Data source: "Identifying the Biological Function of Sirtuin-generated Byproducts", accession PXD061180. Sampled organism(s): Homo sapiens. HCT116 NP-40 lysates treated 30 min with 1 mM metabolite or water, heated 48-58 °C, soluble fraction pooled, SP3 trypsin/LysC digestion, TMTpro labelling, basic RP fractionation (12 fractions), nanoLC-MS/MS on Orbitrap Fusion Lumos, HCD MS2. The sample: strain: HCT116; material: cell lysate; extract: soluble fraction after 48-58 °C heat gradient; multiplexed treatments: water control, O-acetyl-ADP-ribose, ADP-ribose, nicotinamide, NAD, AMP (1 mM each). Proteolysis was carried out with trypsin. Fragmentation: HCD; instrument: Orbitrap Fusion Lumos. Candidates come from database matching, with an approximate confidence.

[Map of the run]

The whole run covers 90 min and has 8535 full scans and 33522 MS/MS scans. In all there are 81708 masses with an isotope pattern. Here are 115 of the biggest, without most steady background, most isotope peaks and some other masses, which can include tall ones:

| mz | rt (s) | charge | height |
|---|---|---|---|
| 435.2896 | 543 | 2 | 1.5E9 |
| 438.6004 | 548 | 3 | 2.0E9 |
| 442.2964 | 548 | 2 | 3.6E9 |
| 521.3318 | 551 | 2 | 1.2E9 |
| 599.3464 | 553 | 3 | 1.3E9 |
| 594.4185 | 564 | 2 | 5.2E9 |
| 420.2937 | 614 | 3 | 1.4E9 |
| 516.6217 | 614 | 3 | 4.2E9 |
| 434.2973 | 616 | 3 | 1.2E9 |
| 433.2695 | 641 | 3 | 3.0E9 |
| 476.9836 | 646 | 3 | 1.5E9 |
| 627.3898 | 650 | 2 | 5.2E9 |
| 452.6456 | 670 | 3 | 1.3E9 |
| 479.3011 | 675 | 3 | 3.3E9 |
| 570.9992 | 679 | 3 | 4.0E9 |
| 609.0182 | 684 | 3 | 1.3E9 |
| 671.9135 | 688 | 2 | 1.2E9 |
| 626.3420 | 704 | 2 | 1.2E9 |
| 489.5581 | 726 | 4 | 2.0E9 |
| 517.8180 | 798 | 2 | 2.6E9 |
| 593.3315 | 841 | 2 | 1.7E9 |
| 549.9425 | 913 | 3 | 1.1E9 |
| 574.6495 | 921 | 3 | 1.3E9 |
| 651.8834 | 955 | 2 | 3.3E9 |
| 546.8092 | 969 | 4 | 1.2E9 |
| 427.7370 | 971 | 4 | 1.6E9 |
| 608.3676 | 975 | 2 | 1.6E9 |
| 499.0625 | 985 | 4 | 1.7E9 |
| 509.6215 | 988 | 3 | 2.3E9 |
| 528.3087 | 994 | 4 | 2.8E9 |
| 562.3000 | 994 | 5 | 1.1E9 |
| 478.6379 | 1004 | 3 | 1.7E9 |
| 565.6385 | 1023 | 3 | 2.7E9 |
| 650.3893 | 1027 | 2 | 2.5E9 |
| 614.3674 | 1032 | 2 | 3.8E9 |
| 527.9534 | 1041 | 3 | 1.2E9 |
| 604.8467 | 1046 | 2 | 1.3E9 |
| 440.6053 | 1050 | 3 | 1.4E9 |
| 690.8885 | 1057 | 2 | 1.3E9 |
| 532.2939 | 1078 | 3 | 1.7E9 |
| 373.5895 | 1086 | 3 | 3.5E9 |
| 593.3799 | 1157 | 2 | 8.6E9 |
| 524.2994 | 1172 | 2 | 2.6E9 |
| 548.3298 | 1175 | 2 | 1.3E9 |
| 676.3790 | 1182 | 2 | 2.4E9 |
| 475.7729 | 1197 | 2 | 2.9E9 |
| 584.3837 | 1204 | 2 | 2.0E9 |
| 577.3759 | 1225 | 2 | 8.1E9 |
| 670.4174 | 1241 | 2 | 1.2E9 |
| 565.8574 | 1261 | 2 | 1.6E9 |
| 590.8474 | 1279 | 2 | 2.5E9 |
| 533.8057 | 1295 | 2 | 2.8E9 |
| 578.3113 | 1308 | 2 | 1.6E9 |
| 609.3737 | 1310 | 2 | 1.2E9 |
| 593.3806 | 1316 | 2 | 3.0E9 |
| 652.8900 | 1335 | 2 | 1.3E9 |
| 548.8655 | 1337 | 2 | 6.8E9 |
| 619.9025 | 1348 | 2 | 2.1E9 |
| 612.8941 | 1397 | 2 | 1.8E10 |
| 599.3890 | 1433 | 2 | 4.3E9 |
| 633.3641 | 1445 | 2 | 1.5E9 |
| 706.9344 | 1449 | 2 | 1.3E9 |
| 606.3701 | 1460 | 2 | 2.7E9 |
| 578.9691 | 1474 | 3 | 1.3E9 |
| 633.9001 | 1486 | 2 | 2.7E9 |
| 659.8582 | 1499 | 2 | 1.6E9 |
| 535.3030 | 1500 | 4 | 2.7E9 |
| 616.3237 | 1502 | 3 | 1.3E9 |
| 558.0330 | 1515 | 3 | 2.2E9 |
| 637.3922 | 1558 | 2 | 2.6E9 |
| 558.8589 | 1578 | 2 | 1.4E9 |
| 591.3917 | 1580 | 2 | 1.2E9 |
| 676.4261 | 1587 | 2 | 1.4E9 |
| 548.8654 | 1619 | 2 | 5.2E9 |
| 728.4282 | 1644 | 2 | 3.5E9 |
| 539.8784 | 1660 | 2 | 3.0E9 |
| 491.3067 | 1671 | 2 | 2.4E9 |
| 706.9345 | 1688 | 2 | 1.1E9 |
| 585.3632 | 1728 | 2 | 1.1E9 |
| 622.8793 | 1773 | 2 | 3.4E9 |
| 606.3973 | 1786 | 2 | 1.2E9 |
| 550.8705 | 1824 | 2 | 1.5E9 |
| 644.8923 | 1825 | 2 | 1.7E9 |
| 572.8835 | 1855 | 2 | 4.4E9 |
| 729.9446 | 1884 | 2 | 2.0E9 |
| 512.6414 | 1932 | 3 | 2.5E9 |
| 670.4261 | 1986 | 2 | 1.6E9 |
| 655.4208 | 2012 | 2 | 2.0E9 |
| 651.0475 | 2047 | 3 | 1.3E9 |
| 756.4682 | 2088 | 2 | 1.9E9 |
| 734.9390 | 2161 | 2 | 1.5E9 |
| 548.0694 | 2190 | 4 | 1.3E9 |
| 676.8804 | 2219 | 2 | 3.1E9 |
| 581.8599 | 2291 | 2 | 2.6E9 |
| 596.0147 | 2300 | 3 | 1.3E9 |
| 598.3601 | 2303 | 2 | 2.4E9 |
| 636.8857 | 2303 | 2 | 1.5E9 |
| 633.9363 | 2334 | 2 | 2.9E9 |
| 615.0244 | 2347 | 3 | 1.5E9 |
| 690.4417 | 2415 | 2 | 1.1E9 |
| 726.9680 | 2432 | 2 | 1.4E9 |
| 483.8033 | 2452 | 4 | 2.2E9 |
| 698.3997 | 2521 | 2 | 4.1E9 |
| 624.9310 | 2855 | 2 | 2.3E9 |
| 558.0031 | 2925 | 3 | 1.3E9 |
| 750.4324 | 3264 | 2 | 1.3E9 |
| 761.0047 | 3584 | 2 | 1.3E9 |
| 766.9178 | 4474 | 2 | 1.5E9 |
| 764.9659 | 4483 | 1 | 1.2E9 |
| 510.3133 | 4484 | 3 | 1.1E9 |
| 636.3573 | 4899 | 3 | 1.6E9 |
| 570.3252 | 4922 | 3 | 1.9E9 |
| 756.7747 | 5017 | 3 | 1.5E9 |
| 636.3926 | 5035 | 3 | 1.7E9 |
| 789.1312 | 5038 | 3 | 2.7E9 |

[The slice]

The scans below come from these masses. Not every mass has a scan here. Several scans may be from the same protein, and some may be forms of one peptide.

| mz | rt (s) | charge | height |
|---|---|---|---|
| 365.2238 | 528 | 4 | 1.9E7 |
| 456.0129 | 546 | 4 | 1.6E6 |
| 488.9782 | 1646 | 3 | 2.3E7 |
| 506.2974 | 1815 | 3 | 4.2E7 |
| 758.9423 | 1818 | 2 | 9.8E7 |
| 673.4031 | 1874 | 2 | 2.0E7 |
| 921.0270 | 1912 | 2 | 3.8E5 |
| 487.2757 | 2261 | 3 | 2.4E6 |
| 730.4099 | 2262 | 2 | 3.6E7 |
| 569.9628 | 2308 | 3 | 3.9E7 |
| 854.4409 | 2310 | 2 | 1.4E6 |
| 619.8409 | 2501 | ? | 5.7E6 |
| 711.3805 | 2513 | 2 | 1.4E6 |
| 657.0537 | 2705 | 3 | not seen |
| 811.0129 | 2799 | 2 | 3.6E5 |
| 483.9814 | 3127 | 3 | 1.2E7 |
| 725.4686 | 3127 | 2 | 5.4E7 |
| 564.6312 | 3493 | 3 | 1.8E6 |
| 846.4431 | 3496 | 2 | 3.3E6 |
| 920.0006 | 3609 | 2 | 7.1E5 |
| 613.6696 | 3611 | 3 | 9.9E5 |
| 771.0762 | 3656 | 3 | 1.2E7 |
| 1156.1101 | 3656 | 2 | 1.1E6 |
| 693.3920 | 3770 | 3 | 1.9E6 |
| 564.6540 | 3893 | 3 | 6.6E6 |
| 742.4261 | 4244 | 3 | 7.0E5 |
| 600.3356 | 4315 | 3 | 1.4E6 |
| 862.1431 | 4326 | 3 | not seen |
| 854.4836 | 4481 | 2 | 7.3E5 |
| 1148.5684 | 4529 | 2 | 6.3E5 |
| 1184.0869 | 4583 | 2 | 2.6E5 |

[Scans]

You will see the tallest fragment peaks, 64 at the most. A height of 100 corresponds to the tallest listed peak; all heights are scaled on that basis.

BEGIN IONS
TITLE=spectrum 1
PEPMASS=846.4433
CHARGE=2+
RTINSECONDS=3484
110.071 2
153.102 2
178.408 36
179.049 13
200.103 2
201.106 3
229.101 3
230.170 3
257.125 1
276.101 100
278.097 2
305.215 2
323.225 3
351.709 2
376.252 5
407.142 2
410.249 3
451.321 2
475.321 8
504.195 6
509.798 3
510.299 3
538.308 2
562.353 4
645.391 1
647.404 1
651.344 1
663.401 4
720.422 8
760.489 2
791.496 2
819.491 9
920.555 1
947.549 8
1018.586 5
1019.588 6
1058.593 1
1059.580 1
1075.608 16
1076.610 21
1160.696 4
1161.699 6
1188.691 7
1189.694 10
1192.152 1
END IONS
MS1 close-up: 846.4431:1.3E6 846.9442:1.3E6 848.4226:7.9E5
Rank 1: [+304.2071]-AVSTGVQAGIPMPC[+57.0215] [0.99]
From: 6-phosphogluconate dehydrogenase, decarboxylating (PGD, P52209)
Fragment ions: {"276.101": "y2+", "1076.610": "b9+ iso1", "1075.608": "b9+", "179.049": "y1+", "819.491": "b6+", "720.422": "b5+", "475.321": "b2+", "947.549": "b7+", "1188.691": "b10+", "1019.588": "b8+ iso1", "504.195": "y4+", "1018.586": "b8+", "376.252": "b1+", "663.401": "b4+", "562.353": "b3+", "1160.696": "a10+", "201.106": "int PM-CO", "229.101": "int PM", "791.496": "a6+", "407.142": "y3+", "305.215": "intact tag", "200.103": "int QA", "645.391": "b4-H2O+", "257.125": "int QAG"}

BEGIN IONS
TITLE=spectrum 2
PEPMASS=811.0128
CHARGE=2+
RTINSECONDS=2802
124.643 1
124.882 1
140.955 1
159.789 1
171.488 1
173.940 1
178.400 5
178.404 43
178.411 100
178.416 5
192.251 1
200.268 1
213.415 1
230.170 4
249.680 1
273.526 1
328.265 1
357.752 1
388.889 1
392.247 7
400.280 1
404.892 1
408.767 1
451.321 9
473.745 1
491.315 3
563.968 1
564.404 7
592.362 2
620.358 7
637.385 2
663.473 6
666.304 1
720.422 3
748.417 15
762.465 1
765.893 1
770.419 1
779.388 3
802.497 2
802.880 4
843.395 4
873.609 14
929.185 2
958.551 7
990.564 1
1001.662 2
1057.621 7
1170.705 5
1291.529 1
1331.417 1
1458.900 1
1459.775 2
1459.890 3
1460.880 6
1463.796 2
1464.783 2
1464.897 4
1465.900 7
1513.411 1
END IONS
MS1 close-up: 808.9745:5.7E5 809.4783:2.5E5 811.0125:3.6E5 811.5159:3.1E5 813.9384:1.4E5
Rank 1: [+304.2071]-SVEQPIVLK[+304.2071] [0.99]
From: Ras GTPase-activating protein 3 (RASA3, Q14644)
Fragment ions: {"748.417": "b4+", "873.609": "y5+", "451.321": "y1+", "620.358": "b3+", "564.404": "y2+", "958.551": "b6+", "1057.621": "b7+", "392.247": "b1+", "663.473": "y3+", "1170.705": "b8+", "491.315": "b2+", "720.422": "a4+", "802.497": "parent-NH3++", "592.362": "a3+", "1001.662": "y6+"}

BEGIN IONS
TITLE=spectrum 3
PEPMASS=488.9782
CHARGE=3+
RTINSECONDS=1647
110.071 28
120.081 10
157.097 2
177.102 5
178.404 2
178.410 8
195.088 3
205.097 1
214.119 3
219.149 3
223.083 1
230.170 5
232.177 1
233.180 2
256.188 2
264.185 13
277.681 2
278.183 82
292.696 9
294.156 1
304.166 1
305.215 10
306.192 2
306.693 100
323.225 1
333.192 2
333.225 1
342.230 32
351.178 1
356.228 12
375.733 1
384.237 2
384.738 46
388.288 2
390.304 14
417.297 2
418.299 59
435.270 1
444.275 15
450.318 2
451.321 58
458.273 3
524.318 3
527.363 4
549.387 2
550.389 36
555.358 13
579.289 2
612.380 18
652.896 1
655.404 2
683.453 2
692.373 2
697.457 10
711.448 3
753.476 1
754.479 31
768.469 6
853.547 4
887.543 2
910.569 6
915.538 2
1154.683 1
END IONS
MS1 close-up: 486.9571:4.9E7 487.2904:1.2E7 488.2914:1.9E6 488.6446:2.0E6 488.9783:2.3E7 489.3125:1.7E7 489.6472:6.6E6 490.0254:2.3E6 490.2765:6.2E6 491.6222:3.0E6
Rank 1: [+304.2071]-IHGVGFVK[+304.2071] [0.99]
From: Anoctamin-1 (ANO1, Q5XXA6)
Fragment ions: {"306.693": "b3++", "278.183": "b2++", "418.299": "b1+", "451.321": "y1+", "384.738": "b5++", "550.389": "y2+", "754.479": "y4+", "110.071": "imm H", "612.380": "b3+", "390.304": "a1+", "555.358": "b2+", "356.228": "b4++", "120.081": "imm F", "697.457": "y3+", "305.215": "intact tag", "768.469": "b5+", "910.569": "y6+", "177.102": "int GF-CO", "527.363": "a2+", "853.547": "y5+", "711.448": "b4+", "195.088": "int HG", "458.273": "b6++", "524.318": "y7++", "214.119": "int GVG", "683.453": "a4+", "915.538": "b6+", "887.543": "a6+", "157.097": "int GV", "205.097": "int GF", "294.156": "int HGV", "304.166": "int VGF", "351.178": "int HGVG", "375.733": "b5-H2O++"}

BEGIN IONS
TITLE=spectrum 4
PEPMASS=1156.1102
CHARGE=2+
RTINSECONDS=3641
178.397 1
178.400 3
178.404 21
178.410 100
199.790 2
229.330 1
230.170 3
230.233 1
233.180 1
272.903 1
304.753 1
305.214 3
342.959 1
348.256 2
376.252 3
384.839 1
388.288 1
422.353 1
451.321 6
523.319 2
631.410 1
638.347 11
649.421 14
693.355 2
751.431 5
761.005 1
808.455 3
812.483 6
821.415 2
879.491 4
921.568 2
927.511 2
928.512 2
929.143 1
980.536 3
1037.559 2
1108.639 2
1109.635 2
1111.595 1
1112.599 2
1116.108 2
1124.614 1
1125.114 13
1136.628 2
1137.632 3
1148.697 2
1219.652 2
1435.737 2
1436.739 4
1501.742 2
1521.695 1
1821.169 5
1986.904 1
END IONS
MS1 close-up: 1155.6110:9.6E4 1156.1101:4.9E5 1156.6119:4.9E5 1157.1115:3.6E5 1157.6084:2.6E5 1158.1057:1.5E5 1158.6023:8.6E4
Rank 1: [+304.2071]-AFDLGATGVM[+15.9949]TDYPTK[+304.2071] [0.99]
From: Lysophospholipase D GDPD1 (GDPD1, Q8N9F7)
Fragment ions: {"649.421": "y3+", "638.347": "b3+", "812.483": "y4+", "451.321": "y1+", "751.431": "b4+", "879.491": "b6+", "376.252": "b1+", "980.536": "b7+", "305.214": "intact tag", "808.455": "b5+", "1037.559": "b8+", "1435.737": "b12-CH4SO+", "523.319": "b2+", "348.256": "a1+", "1109.635": "a9+ iso1", "928.512": "y5+ iso1", "927.511": "y5+", "1136.628": "b9+", "1108.639": "a9+", "1111.595": "y7-CH4SO+", "631.410": "y3-H2O+"}

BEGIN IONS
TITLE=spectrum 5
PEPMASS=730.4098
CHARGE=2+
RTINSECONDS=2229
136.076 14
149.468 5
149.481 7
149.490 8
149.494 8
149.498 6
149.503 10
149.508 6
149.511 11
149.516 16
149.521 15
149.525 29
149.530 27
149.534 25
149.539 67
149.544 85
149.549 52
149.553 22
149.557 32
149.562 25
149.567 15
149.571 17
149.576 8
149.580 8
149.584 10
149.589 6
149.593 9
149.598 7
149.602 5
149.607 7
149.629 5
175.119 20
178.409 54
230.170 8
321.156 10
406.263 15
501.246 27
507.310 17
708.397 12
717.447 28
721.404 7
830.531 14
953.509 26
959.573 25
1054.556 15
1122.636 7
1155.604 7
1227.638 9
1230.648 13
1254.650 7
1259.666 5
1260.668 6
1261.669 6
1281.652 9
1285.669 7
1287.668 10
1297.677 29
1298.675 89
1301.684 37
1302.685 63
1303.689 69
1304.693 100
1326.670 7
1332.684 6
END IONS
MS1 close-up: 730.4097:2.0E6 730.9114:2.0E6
Rank 1: [+304.2071]-TTPLIEYYR [0.99]
From: Adenylate kinase 2, mitochondrial (AK2, P54819)
Fragment ions: {"717.447": "b4+", "501.246": "y3+", "953.509": "y7+", "959.573": "b6+", "175.119": "y1+", "507.310": "b2+", "1054.556": "y8+", "406.263": "b1+", "830.531": "b5+", "136.076": "imm Y", "321.156": "y2-NH3+", "721.404": "parent-H2O++", "1122.636": "b7+"}

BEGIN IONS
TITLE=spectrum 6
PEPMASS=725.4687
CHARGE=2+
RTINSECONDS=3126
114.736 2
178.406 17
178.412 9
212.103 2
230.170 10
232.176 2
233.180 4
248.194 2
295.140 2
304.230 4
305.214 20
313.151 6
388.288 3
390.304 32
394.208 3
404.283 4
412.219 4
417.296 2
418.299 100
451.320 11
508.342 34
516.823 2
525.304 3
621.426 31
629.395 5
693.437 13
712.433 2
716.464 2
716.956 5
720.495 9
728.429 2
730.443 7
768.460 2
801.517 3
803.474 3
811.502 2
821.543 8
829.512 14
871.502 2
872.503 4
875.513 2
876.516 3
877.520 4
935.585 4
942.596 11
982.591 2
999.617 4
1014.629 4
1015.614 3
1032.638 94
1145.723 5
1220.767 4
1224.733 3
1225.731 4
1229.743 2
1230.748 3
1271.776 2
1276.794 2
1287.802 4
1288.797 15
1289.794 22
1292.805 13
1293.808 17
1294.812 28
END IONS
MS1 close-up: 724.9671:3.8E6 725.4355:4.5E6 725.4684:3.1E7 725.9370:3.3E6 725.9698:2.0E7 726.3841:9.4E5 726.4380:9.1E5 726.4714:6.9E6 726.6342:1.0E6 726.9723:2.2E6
Rank 1: [+304.2071]-LPNTVLGK[+304.2071] [0.99]
From: EH domain-containing protein 1 (EHD1, Q9H4M9)
Fragment ions: {"418.299": "b1+", "1032.638": "y7+", "508.342": "y2+", "390.304": "a1+", "621.426": "y3+", "305.214": "intact tag", "829.512": "b5+", "942.596": "b6+", "451.320": "y1+", "720.495": "y4+", "821.543": "y5+", "730.443": "b4+", "313.151": "int PNT", "629.395": "b3+", "716.956": "parent-NH3++", "412.219": "int PNTV", "1014.629": "y7-H2O+", "935.585": "y6+", "999.617": "b7+", "1015.614": "y7-NH3+", "801.517": "a5+", "525.304": "int PNTVL", "516.823": "y7++", "716.464": "parent-H2O++", "212.103": "int PN", "811.502": "b5-H2O+", "982.591": "b7-NH3+", "712.433": "b4-H2O+", "295.140": "int PNT-H2O"}

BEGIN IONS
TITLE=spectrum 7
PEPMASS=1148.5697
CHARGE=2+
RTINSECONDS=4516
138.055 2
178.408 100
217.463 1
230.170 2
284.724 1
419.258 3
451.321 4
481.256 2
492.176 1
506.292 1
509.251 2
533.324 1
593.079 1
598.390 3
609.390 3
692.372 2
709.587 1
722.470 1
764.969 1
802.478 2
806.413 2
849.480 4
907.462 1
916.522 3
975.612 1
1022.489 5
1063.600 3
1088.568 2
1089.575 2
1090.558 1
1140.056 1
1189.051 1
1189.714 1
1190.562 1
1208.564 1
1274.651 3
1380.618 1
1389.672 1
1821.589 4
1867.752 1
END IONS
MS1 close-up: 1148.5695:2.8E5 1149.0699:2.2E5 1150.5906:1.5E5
Rank 1: [+304.2071]-NSWNTDWGDNGFFK[+304.2071] [0.99]
From: Cathepsin B (CTSB, P07858)
Fragment ions: {"1022.489": "b6+", "451.321": "y1+", "1274.651": "y8+", "598.390": "y2+", "419.258": "b1+", "916.522": "y5+", "802.478": "y4+", "1089.575": "y7+ iso1", "806.413": "b4+", "692.372": "b3+", "1088.568": "y7+", "1140.056": "parent-NH3++", "1380.618": "b9+", "1208.564": "b7+", "1389.672": "y9+", "907.462": "b5+", "506.292": "b2+", "1190.562": "b7-H2O+"}

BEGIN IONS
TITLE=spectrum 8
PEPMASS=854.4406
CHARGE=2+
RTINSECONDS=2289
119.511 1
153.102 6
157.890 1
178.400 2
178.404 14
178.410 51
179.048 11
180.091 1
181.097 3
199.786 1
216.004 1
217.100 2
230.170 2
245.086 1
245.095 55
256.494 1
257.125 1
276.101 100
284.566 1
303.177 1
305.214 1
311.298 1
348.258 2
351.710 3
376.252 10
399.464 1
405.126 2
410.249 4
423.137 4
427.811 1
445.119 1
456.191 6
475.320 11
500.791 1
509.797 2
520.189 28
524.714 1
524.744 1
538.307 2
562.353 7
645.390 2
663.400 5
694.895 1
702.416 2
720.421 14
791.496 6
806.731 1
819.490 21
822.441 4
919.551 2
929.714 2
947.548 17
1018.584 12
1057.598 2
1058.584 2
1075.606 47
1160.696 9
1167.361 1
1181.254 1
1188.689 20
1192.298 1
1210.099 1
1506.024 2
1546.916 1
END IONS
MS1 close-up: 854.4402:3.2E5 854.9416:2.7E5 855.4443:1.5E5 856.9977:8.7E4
Compared with scan 1, this peptide measures about 15.99 Da heavier. The peaks in common include that scan's b5+, b6+, b7+, b8+, b9+, b10+, y1+ and y2+. Shifted by that mass: scan 1's y3+ to 423.137, y4+ to 520.189.
Rank 1: [+304.2071]-AVSTGVQAGIPM[+15.9949]PC[+57.0215] [0.99]
From: 6-phosphogluconate dehydrogenase, decarboxylating (PGD, P52209)
Fragment ions: {"276.101": "y2+", "245.095": "int PM[+15.9949]", "1075.606": "b9+", "520.189": "y4+", "819.490": "b6+", "1188.689": "b10+", "947.548": "b7+", "720.421": "b5+", "1018.584": "b8+", "475.320": "b2+", "179.048": "y1+", "376.252": "b1+", "1160.696": "a10+", "562.353": "b3+", "791.496": "a6+", "456.191": "y4-CH4SO+", "663.400": "b4+", "423.137": "y3+", "822.441": "parent-CH4SO++", "348.258": "a1+", "217.100": "int PM[+15.9949]-CO", "645.390": "b4-H2O+", "1057.598": "b9-H2O+", "405.126": "y3-H2O+", "1058.584": "b9-NH3+", "919.551": "a7+", "702.416": "b5-H2O+", "305.214": "intact tag", "257.125": "int QAG"}

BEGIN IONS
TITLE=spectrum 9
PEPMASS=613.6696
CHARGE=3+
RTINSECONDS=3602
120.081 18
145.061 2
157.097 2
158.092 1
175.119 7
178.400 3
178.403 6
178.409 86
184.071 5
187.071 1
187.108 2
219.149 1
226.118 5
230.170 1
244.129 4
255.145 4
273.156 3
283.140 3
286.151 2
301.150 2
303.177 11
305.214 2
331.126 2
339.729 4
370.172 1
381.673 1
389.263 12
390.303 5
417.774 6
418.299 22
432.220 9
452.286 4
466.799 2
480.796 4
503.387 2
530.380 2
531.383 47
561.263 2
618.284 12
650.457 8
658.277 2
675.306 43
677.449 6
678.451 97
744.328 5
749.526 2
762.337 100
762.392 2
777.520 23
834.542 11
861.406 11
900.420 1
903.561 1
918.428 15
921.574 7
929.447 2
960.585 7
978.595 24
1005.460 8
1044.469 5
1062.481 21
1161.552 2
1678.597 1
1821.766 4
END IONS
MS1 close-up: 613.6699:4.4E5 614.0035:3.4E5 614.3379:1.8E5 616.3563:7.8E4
Rank 1: [+304.2071]-ILFVGSGVSGGEEGAR [0.99]
From: 6-phosphogluconate dehydrogenase, decarboxylating (PGD, P52209)
Fragment ions: {"762.337": "y8+", "678.451": "b3+", "531.383": "b2+", "675.306": "y7+", "978.595": "b7+", "777.520": "b4+", "418.299": "b1+", "1062.481": "y12+", "120.081": "imm F", "918.428": "y10+", "618.284": "y6+", "303.177": "y3+", "834.542": "b5+", "861.406": "y9+", "432.220": "y4+", "650.457": "a3+", "1005.460": "y11+", "175.119": "y1+", "921.574": "b6+", "960.585": "b7-H2O+", "1044.469": "y12-H2O+", "744.328": "y8-H2O+", "390.303": "a1+", "226.118": "int VGS-H2O", "244.129": "int VGS", "561.263": "y5+", "187.108": "int VS", "331.126": "int SGGE", "145.061": "int GS", "157.097": "int VG", "1161.552": "y13+", "286.151": "y3-NH3+", "749.526": "a4+", "503.387": "a2+", "305.214": "intact tag", "301.150": "int VGSG", "658.277": "y7-NH3+", "900.420": "y10-H2O+", "158.092": "y1-NH3+", "187.071": "int GE", "903.561": "b6-H2O+", "381.673": "y8++"}

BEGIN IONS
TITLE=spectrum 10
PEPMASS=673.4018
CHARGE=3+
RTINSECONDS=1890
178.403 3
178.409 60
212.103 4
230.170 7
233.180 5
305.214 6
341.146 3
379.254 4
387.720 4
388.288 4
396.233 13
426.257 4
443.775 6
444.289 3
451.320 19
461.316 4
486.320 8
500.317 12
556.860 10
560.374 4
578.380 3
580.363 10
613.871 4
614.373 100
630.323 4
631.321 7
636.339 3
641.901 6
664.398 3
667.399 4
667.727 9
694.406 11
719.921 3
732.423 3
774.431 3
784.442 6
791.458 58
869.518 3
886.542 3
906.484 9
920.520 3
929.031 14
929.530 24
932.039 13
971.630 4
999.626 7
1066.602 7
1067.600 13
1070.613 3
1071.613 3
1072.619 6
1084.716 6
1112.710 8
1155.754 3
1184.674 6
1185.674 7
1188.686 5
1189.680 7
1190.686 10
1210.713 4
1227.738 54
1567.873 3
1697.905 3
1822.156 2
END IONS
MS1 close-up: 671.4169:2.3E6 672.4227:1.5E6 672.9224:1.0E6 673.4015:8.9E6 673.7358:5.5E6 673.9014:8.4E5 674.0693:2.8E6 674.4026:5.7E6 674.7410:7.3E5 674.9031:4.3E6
Rank 1: [+304.2071]-RPQVTLLDPNEK[+304.2071] [0.99]
From: NADH-cytochrome b5 reductase 1 (CYB5R1, Q9UHQ9)
Fragment ions: {"614.373": "b8++", "791.458": "y4+", "1227.738": "b8+", "451.320": "y1+", "396.233": "y4++", "500.317": "b6++", "694.406": "y3+", "580.363": "y2+", "556.860": "b7++", "667.727": "parent-NH3+++", "906.484": "y5+", "1112.710": "b7+", "999.626": "b6+", "443.775": "b5++", "305.214": "intact tag", "1084.716": "a7+", "784.442": "b11++", "387.720": "y4-NH3++", "1210.713": "b8-NH3+", "971.630": "a6+", "667.399": "parent-H2O+++", "461.316": "b1+", "212.103": "int PN", "774.431": "y4-NH3+", "719.921": "b10++", "886.542": "b5+", "1567.873": "b11+", "341.146": "int PNE", "869.518": "b5-NH3+"}

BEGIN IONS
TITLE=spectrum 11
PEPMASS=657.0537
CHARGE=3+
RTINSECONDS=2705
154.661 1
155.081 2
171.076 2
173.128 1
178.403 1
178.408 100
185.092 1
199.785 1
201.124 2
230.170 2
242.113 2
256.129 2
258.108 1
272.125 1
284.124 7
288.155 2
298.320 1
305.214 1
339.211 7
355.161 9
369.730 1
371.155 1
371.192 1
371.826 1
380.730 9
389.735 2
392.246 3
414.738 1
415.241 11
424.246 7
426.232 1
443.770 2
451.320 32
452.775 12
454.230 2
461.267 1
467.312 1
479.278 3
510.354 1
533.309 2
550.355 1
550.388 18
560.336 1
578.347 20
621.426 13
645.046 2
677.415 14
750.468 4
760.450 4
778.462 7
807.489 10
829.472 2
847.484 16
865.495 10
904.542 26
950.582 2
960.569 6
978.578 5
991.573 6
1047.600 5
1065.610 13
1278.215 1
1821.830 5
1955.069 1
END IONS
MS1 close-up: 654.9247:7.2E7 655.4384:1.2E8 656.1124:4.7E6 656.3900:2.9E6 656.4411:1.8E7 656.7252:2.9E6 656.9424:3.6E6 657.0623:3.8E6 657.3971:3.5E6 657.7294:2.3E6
Rank 1: [+304.2071]-SSVVTSLSPGEAVK[+304.2071] [0.99]
From: Double-strand break repair protein MRE11 (MRE11, P49959)
Fragment ions: {"451.320": "y1+", "904.542": "y6+", "578.347": "b3+", "550.388": "y2+", "847.484": "b6-H2O+", "677.415": "b4+", "1065.610": "b8+", "621.426": "y3+", "452.775": "y6++", "865.495": "b6+", "807.489": "y5+", "355.161": "int PGEA", "284.124": "int PGE", "778.462": "b5+", "991.573": "y7+", "960.569": "b7-H2O+", "978.578": "b7+", "1047.600": "b8-H2O+", "760.450": "b5-H2O+", "750.468": "y4+", "479.278": "b2+", "392.246": "b1+", "155.081": "int PG", "454.230": "int PGEAV", "242.113": "int SPG", "288.155": "int VTS", "950.582": "a7+", "201.124": "int VT", "443.770": "y6-H2O++", "371.155": "int SPGE", "258.108": "int GEA", "185.092": "int SP", "461.267": "b2-H2O+", "173.128": "int VT-CO", "560.336": "b3-H2O+", "305.214": "intact tag", "550.355": "a3+"}

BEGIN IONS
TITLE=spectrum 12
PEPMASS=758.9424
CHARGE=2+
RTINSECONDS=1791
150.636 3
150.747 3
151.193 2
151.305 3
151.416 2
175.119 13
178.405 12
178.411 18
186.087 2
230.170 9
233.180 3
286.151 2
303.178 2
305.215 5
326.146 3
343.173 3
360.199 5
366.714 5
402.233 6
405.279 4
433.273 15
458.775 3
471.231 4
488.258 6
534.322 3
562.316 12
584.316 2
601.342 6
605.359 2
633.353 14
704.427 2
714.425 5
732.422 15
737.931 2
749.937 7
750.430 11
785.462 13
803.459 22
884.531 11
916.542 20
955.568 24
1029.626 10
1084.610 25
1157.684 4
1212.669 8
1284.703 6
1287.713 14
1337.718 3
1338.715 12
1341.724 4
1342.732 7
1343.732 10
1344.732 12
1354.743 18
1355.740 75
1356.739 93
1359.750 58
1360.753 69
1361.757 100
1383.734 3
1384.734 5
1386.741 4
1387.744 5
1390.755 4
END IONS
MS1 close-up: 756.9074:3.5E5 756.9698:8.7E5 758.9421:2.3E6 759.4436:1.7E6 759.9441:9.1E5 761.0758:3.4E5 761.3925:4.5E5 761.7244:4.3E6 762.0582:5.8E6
Rank 1: [+304.2071]-QEAVALLQGQR [0.99]
From: Adapter molecule crk (CRK, P46108)
Fragment ions: {"1084.610": "y10+", "955.568": "y9+", "803.459": "b5+", "916.542": "b6+", "732.422": "b4+", "433.273": "b1+", "633.353": "b3+", "785.462": "y7+", "175.119": "y1+", "562.316": "b2+", "750.430": "parent-NH3++", "884.531": "y8+", "1029.626": "b7+", "749.937": "parent-H2O++", "601.342": "y5+", "488.258": "y4+", "360.199": "y3+", "714.425": "y6+", "305.215": "intact tag", "1157.684": "b8+", "405.279": "a1+", "471.231": "y4-NH3+", "343.173": "y3-NH3+", "534.322": "a2+", "605.359": "a3+", "584.316": "y5-NH3+", "704.427": "a4+", "303.178": "y2+", "286.151": "y2-NH3+"}

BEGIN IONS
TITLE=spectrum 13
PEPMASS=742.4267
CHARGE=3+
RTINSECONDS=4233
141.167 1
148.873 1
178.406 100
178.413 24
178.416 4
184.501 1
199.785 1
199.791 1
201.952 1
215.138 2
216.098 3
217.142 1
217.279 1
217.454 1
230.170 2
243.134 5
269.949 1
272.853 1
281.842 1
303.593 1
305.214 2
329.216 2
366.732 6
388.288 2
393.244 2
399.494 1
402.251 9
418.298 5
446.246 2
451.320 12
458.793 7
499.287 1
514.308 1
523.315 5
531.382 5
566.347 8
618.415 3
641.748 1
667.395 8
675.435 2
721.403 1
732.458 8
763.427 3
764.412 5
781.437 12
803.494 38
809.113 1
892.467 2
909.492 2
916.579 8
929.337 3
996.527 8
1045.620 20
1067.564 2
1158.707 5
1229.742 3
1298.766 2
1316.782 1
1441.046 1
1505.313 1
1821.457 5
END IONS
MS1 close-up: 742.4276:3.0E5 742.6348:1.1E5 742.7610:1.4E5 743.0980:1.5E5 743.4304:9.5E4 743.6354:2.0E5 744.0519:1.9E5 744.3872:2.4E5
Rank 1: [+304.2071]-ILSGGALELASQNTDK[+304.2071] [0.99]
From: Uncharacterized protein C19orf44 (C19orf44, Q9H6X5)
Fragment ions: {"803.494": "b6+", "1045.620": "b8+", "781.437": "y4+", "451.320": "y1+", "916.579": "b7+", "667.395": "y3+", "996.527": "y6+", "566.347": "y2+", "732.458": "b5+", "418.298": "b1+", "243.134": "int LE", "531.382": "b2+", "764.412": "y4-NH3+", "1158.707": "b9+", "618.415": "b3+", "1229.742": "b10+", "216.098": "int SQ", "763.427": "y4-H2O+", "892.467": "y5-NH3+", "215.138": "int LE-CO", "305.214": "intact tag", "909.492": "y5+", "446.246": "y5-H2O++", "675.435": "b4+", "1067.564": "y7+", "1298.766": "b11-H2O+", "1316.782": "b11+"}

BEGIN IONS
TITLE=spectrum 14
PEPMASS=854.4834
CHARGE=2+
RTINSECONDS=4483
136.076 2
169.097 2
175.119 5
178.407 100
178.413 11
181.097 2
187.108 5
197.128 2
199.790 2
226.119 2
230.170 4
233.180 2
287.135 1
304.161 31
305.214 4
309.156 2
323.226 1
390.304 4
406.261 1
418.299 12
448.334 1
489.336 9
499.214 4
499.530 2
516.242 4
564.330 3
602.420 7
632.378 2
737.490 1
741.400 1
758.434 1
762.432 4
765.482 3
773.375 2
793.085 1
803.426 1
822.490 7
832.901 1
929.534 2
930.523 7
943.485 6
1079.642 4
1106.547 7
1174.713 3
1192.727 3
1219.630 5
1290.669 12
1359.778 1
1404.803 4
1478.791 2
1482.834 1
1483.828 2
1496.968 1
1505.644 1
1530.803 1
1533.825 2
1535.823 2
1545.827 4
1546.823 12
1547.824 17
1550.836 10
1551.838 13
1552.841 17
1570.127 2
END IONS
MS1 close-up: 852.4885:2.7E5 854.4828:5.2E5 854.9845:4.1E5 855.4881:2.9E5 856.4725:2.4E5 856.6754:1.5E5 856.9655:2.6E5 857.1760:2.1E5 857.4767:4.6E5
Rank 1: [+304.2071]-IALYGLGSIPDER [0.99]
From: Double-strand break repair protein MRE11 (MRE11, P49959)
Fragment ions: {"304.161": "y2+", "418.299": "b1+", "1290.669": "y12+", "489.336": "b2+", "1106.547": "y10+", "602.420": "b3+", "943.485": "y9+", "175.119": "y1+", "1219.630": "y11+", "1404.803": "b11+", "516.242": "y4+", "305.214": "intact tag", "1079.642": "b8+", "390.304": "a1+", "499.214": "y4-NH3+", "765.482": "b4+", "1174.713": "b9-H2O+", "1192.727": "b9+", "773.375": "y7+", "136.076": "imm Y", "287.135": "y2-NH3+", "737.490": "a4+"}

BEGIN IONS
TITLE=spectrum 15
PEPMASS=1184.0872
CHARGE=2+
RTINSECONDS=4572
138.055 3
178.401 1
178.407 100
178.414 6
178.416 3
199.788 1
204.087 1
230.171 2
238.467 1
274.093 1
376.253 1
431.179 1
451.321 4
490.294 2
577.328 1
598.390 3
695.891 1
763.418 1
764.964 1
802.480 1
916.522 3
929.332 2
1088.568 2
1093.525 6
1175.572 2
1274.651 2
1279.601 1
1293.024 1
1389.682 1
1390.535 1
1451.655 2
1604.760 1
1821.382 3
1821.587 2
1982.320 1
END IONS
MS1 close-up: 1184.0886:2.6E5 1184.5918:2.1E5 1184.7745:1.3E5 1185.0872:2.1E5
Relative to scan 7, the neutral mass is about 71.03 Da heavier. The peaks in common include that scan's y1+, y2+, y4+, y5+, y7+, y8+ and y9+. Moved by the same mass: that scan's b1+ to 490.294 (b2+ here), b2+ to 577.328 (b3+ here), b6+ to 1093.525 (b7+ here), b7+ to 1279.601 (b8+ here), b9+ to 1451.655 (b10+ here).
Rank 1: [+304.2071]-ANSWNTDWGDNGFFK[+304.2071] [0.99]
From: Cathepsin B (CTSB, P07858)
Fragment ions: {"1093.525": "b7+", "451.321": "y1+", "916.522": "y5+", "598.390": "y2+", "1088.568": "y7+", "1274.651": "y8+", "1175.572": "parent-NH3++", "490.294": "b2+", "1451.655": "b10+", "376.253": "b1+", "577.328": "b3+", "1604.760": "y11+", "1279.601": "b8+", "802.480": "y4+", "1389.682": "y9+"}

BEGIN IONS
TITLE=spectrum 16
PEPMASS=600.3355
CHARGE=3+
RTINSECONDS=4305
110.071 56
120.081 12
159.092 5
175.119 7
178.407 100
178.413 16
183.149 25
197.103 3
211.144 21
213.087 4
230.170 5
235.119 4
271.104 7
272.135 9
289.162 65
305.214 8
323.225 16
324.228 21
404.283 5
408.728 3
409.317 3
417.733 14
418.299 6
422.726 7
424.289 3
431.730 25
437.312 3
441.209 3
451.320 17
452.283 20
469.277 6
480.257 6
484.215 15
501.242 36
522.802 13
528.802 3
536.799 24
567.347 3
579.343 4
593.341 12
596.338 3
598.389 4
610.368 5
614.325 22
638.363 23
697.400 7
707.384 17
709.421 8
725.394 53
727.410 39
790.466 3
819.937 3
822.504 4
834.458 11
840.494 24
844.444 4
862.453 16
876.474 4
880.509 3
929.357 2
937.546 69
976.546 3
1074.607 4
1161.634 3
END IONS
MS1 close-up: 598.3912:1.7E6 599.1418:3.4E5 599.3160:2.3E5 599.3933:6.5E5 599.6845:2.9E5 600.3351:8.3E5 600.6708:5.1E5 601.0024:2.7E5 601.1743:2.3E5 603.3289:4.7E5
Rank 1: [+304.2071]-FWSHPLLIPDNR [0.99]
From: EH domain-containing protein 1 (EHD1, Q9H4M9) (or a close relative)
Fragment ions: {"937.546": "y8+", "289.162": "y2+", "110.071": "imm H", "725.394": "b3+", "727.410": "y6+", "501.242": "y4+", "183.149": "int PL-CO", "431.730": "b4++", "536.799": "b6++", "840.494": "y7+", "638.363": "b2+", "614.325": "y5+", "324.228": "int PLL", "211.144": "int PL", "452.283": "b1+", "707.384": "b3-H2O+", "862.453": "b4+", "484.215": "y4-NH3+", "120.081": "imm F", "593.341": "b7++", "834.458": "a4+", "272.135": "y2-NH3+", "305.214": "intact tag", "175.119": "y1+", "422.726": "b4-H2O++", "697.400": "a3+", "480.257": "b5++", "469.277": "y8++", "610.368": "a2+", "159.092": "imm W", "235.119": "int HP", "844.444": "b4-H2O+", "213.087": "int PD", "1074.607": "y9+", "437.312": "int PLLI", "424.289": "a1+", "1161.634": "y10+", "528.802": "y9-H2O++"}

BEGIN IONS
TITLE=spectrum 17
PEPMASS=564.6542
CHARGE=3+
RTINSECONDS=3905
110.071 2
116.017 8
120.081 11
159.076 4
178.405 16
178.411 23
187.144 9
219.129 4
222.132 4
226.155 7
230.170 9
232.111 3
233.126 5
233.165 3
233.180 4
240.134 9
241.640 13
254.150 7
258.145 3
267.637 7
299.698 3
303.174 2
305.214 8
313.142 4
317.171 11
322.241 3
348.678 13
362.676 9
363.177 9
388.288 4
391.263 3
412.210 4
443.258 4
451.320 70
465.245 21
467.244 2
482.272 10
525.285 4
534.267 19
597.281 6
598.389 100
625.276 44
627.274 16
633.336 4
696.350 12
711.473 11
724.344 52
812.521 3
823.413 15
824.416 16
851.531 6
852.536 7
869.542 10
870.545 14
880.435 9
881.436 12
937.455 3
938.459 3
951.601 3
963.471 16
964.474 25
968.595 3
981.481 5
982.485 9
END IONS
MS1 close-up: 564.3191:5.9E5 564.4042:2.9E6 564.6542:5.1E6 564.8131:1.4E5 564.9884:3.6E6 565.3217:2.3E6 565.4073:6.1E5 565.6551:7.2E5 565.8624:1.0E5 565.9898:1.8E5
Rank 1: [+304.2071]-C[+57.0215]C[+57.0215]VVGTLFK[+304.2071] [0.99]
From: DNA polymerase delta subunit 2 (POLD2, P49005)
Fragment ions: {"598.389": "y2+", "451.320": "y1+", "724.344": "b3+", "625.276": "b2+", "465.245": "b1+", "963.471": "b6-H2O+", "824.416": "b4+ iso1", "823.413": "b4+", "696.350": "a3+", "120.081": "imm F", "711.473": "y3+", "869.542": "y5+", "240.134": "int VGT-H2O", "880.435": "b5+", "305.214": "intact tag", "852.536": "y5-H2O+ iso1", "851.531": "y5-H2O+", "597.281": "a2+", "981.481": "b6+", "159.076": "int GT", "812.521": "y4+", "258.145": "int VGT", "299.698": "y2++"}

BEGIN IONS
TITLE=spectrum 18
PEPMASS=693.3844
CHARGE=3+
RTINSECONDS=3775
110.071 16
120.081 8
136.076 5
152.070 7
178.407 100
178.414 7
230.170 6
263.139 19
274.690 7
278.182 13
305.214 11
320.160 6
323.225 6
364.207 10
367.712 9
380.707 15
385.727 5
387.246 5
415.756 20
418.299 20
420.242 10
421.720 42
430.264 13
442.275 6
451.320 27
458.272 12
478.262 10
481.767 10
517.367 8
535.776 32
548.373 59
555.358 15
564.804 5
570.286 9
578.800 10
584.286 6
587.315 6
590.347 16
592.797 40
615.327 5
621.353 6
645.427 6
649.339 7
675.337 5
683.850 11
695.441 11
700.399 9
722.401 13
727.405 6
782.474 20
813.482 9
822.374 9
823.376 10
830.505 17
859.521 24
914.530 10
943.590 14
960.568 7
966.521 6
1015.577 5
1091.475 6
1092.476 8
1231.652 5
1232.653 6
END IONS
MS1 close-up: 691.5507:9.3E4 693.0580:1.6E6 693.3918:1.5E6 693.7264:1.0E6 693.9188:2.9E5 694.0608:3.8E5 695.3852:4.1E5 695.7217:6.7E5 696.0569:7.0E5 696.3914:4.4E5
Rank 1: unidentified

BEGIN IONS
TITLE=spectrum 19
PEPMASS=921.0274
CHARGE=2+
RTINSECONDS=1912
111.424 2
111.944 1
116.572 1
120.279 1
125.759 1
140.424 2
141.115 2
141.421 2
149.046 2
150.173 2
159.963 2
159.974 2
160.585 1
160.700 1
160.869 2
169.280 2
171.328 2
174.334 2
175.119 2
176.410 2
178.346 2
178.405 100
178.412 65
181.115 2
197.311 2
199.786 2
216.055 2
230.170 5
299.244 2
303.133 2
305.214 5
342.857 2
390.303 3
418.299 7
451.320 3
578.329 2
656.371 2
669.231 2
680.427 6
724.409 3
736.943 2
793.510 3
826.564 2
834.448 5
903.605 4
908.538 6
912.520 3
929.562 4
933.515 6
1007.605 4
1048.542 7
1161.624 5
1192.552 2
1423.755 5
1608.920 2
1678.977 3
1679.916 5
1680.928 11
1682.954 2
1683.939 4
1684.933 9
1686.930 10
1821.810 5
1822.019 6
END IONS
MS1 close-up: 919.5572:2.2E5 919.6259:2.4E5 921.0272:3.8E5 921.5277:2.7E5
Rank 1: [+304.2071]-LC[+57.0215]QQVDITQK[+304.2071] [0.99]
From: Mitofusin-1 (MFN1, Q8IWA4)
Fragment ions: {"418.299": "b1+", "1048.542": "b6+", "933.515": "b5+", "680.427": "y3+", "908.538": "y5+", "1161.624": "b7+", "1423.755": "y9+", "834.448": "b4+", "305.214": "intact tag", "1007.605": "y6+", "793.510": "y4+", "390.303": "a1+", "912.520": "parent-NH3++", "451.320": "y1+", "578.329": "b2+"}

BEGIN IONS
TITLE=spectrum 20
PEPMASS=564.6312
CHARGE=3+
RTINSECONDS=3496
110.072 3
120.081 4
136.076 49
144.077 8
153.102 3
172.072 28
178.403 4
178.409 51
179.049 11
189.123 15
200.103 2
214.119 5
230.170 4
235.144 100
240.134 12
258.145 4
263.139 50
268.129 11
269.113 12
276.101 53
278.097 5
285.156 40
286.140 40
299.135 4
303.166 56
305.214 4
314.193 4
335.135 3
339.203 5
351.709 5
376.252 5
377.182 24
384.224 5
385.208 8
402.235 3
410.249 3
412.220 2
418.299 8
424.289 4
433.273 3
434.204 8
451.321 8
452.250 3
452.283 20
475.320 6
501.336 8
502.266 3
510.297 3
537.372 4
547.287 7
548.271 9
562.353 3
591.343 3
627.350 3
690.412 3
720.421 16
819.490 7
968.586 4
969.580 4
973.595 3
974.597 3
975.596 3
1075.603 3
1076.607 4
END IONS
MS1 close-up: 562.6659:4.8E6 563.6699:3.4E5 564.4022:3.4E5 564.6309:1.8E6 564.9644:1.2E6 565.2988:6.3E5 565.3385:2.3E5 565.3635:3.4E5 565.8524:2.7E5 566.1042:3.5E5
The same neutral mass as scan 1, in a different charge state and at about the same time. Shared peaks include scan 1's b1+, b2+, b3+, b5+, b6+, b9+, y1+ and y2+.
Rank 1: [+304.2071]-AVSTGVQAGIPMPC[+57.0215] [0.80]
From: 6-phosphogluconate dehydrogenase, decarboxylating (PGD, P52209), if the peptide is right
Fragment ions: {"276.101": "y2+", "720.421": "b5+", "179.049": "y1+", "819.490": "b6+", "475.320": "b2+", "376.252": "b1+", "305.214": "intact tag", "562.353": "b3+", "1075.603": "b9+"}

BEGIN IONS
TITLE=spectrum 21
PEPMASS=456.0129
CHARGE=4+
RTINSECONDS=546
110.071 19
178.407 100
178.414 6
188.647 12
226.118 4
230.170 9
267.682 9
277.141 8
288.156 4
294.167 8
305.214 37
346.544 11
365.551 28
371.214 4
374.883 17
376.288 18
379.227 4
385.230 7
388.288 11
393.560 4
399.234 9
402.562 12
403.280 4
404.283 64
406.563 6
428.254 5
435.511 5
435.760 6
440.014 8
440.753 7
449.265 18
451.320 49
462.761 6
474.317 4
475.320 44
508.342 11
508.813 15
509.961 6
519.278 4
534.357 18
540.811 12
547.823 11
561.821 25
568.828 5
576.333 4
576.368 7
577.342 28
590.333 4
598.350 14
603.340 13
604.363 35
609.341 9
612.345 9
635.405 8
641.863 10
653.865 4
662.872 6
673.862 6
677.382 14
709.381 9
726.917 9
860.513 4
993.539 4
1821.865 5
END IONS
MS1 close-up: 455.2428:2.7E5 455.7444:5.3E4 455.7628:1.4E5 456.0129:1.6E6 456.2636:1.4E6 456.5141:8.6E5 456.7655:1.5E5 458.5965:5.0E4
Rank 1: [+304.2071]-VAEHRPQTM[+15.9949]K[+304.2071] [0.99]
From: Anoctamin-1 (ANO1, Q5XXA6)
Fragment ions: {"404.283": "b1+", "451.320": "y1+", "475.320": "b2+", "305.214": "intact tag", "604.363": "b3+", "577.342": "y7-CH4SO++", "561.821": "b7++", "110.071": "imm H", "449.265": "b5++", "534.357": "y2-CH4SO+", "376.288": "a1+", "374.883": "b7+++", "508.813": "y6-CH4SO++", "677.382": "y9-CH4SO++", "598.350": "y2+", "603.340": "b8-H2O++", "540.811": "y6++", "641.863": "y8-CH4SO++", "609.341": "y7++", "612.345": "b8++", "709.381": "y9++", "440.014": "parent-CH4SO++++", "294.167": "int HR", "635.405": "y3-CH4SO+", "440.753": "b5-NH3++", "576.368": "a3+", "406.563": "y7+++", "462.761": "y5++", "673.862": "y8++", "226.118": "int PQ", "371.214": "b4++", "860.513": "y5-CH4SO+", "519.278": "int HRPQ"}

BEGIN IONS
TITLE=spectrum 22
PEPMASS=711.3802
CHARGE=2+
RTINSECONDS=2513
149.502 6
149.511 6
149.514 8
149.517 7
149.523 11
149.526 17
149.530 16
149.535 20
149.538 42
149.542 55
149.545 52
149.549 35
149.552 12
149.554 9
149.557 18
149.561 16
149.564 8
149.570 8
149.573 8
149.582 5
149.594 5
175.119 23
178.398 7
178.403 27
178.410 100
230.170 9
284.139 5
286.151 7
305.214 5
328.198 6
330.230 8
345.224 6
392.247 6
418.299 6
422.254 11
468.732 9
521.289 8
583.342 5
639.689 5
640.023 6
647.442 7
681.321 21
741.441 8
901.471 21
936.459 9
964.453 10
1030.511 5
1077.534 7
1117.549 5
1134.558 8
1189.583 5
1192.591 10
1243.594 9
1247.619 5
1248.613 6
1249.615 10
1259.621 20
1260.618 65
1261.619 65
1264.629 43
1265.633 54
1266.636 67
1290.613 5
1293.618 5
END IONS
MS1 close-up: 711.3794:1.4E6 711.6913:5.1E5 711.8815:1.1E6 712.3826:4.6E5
Rank 1: [+304.2071]-SEC[+57.0215]PWLGIR [0.90]
From: Transcription regulator protein BACH1 (BACH1, O14867)
Fragment ions: {"175.119": "y1+", "901.471": "y7+", "681.321": "b3+", "964.453": "b5+", "936.459": "a5+", "1134.558": "b7+", "741.441": "y6+", "521.289": "b2+", "1077.534": "b6+", "328.198": "y3-NH3+", "392.247": "b1+", "345.224": "y3+", "1030.511": "y8+", "305.214": "intact tag"}

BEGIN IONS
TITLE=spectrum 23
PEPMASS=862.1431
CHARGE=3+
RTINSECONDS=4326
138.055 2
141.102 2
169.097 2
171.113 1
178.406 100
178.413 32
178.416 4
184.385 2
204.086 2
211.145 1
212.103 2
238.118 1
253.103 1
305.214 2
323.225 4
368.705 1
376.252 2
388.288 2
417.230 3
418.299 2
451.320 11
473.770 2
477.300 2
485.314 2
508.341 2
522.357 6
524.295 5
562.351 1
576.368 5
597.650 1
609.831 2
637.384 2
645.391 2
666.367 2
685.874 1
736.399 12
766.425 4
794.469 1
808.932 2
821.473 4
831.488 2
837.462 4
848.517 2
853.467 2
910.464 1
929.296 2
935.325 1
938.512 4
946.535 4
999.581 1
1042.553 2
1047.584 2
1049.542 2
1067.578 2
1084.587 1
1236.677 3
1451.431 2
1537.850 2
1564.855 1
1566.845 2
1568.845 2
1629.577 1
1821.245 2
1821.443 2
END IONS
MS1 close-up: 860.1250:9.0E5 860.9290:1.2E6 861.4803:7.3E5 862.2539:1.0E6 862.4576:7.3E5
Rank 1: [+304.2071]-ATVC[+57.0215]PLTSTLGLQTAEDAK[+304.2071] [0.99]
From: Centrosomal protein of 97 kDa (CEP97, Q8IW35)
Fragment ions: {"736.399": "b4+", "451.320": "y1+", "522.357": "y2+", "576.368": "b3+", "766.425": "y4+", "946.535": "b6+", "938.512": "y6+", "837.462": "y5+", "1236.677": "y9+", "637.384": "y3+", "1047.584": "b7+", "305.214": "intact tag", "376.252": "b1+", "609.831": "y9-H2O++", "477.300": "b2+", "1049.542": "y7-NH3+", "1537.850": "y12+"}

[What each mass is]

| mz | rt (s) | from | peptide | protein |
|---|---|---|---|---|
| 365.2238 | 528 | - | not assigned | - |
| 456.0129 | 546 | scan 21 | [+304.2071]-VAEHRPQTM[+15.9949]K[+304.2071] | ANO1 |
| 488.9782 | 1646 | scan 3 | [+304.2071]-IHGVGFVK[+304.2071] | ANO1 |
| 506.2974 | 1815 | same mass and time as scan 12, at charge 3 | [+304.2071]-QEAVALLQGQR | CRK |
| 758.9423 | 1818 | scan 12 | [+304.2071]-QEAVALLQGQR | CRK |
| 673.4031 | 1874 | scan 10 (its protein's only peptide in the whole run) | [+304.2071]-RPQVTLLDPNEK[+304.2071] | CYB5R1 (rests on one peptide) |
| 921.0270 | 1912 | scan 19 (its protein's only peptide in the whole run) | [+304.2071]-LC[+57.0215]QQVDITQK[+304.2071] | MFN1 (rests on one peptide) |
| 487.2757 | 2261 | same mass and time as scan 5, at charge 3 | [+304.2071]-TTPLIEYYR | AK2 |
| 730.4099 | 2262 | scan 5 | [+304.2071]-TTPLIEYYR | AK2 |
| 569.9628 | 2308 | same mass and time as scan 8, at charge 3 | [+304.2071]-AVSTGVQAGIPM[+15.9949]PC[+57.0215] | PGD |
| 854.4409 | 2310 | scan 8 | [+304.2071]-AVSTGVQAGIPM[+15.9949]PC[+57.0215] | PGD |
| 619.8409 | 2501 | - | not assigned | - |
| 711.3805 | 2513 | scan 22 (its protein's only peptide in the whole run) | [+304.2071]-SEC[+57.0215]PWLGIR | BACH1 (rests on one peptide) |
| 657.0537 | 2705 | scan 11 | [+304.2071]-SSVVTSLSPGEAVK[+304.2071] | MRE11 |
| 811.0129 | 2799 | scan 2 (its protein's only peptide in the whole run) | [+304.2071]-SVEQPIVLK[+304.2071] | RASA3 (rests on one peptide) |
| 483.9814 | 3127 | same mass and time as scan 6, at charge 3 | [+304.2071]-LPNTVLGK[+304.2071] | EHD1 |
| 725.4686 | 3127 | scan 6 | [+304.2071]-LPNTVLGK[+304.2071] | EHD1 |
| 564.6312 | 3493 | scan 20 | [+304.2071]-AVSTGVQAGIPMPC[+57.0215] (uncertain) | PGD, if the peptide is right |
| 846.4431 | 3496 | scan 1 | [+304.2071]-AVSTGVQAGIPMPC[+57.0215] | PGD |
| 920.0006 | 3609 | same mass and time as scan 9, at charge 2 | [+304.2071]-ILFVGSGVSGGEEGAR | PGD |
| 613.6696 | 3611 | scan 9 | [+304.2071]-ILFVGSGVSGGEEGAR | PGD |
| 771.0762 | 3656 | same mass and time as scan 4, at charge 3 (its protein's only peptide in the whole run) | [+304.2071]-AFDLGATGVM[+15.9949]TDYPTK[+304.2071] | GDPD1 (rests on one peptide) |
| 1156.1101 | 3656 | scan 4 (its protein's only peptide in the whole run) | [+304.2071]-AFDLGATGVM[+15.9949]TDYPTK[+304.2071] | GDPD1 (rests on one peptide) |
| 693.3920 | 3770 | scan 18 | not assigned | - |
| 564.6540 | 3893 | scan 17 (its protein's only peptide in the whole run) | [+304.2071]-C[+57.0215]C[+57.0215]VVGTLFK[+304.2071] | POLD2 (rests on one peptide) |
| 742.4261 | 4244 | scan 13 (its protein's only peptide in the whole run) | [+304.2071]-ILSGGALELASQNTDK[+304.2071] | C19orf44 (rests on one peptide) |
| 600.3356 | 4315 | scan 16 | [+304.2071]-FWSHPLLIPDNR | EHD1 (or a close relative) |
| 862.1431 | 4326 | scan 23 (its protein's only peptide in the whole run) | [+304.2071]-ATVC[+57.0215]PLTSTLGLQTAEDAK[+304.2071] | CEP97 (rests on one peptide) |
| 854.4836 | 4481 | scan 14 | [+304.2071]-IALYGLGSIPDER | MRE11 |
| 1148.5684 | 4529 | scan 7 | [+304.2071]-NSWNTDWGDNGFFK[+304.2071] | CTSB |
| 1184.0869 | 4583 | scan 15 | [+304.2071]-ANSWNTDWGDNGFFK[+304.2071] | CTSB |

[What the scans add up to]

- Scans 1, 8 and 9: 2 peptides of 6-phosphogluconate dehydrogenase, decarboxylating (PGD, P52209). These scans cover residues 121-136 and 409-422 of its 483 residues. Scan 20 may belong here too.
- Scans 3 and 21: 2 peptides of Anoctamin-1 (ANO1, Q5XXA6). These scans cover residues 150-157 and 209-218 of its 986 residues.
- Scans 6 and 16: 2 peptides of EH domain-containing protein 1 (EHD1, Q9H4M9). These scans cover residues 257-268 and 476-483 of its 534 residues. 1 of the peptides could also come from a close relative.
- Scans 7 and 15: 2 peptides of Cathepsin B (CTSB, P07858). These scans cover residues 297-311 of its 339 residues.
- Scans 11 and 14: 2 peptides of Double-strand break repair protein MRE11 (MRE11, P49959). These scans cover residues 176-188 and 268-281 of its 708 residues.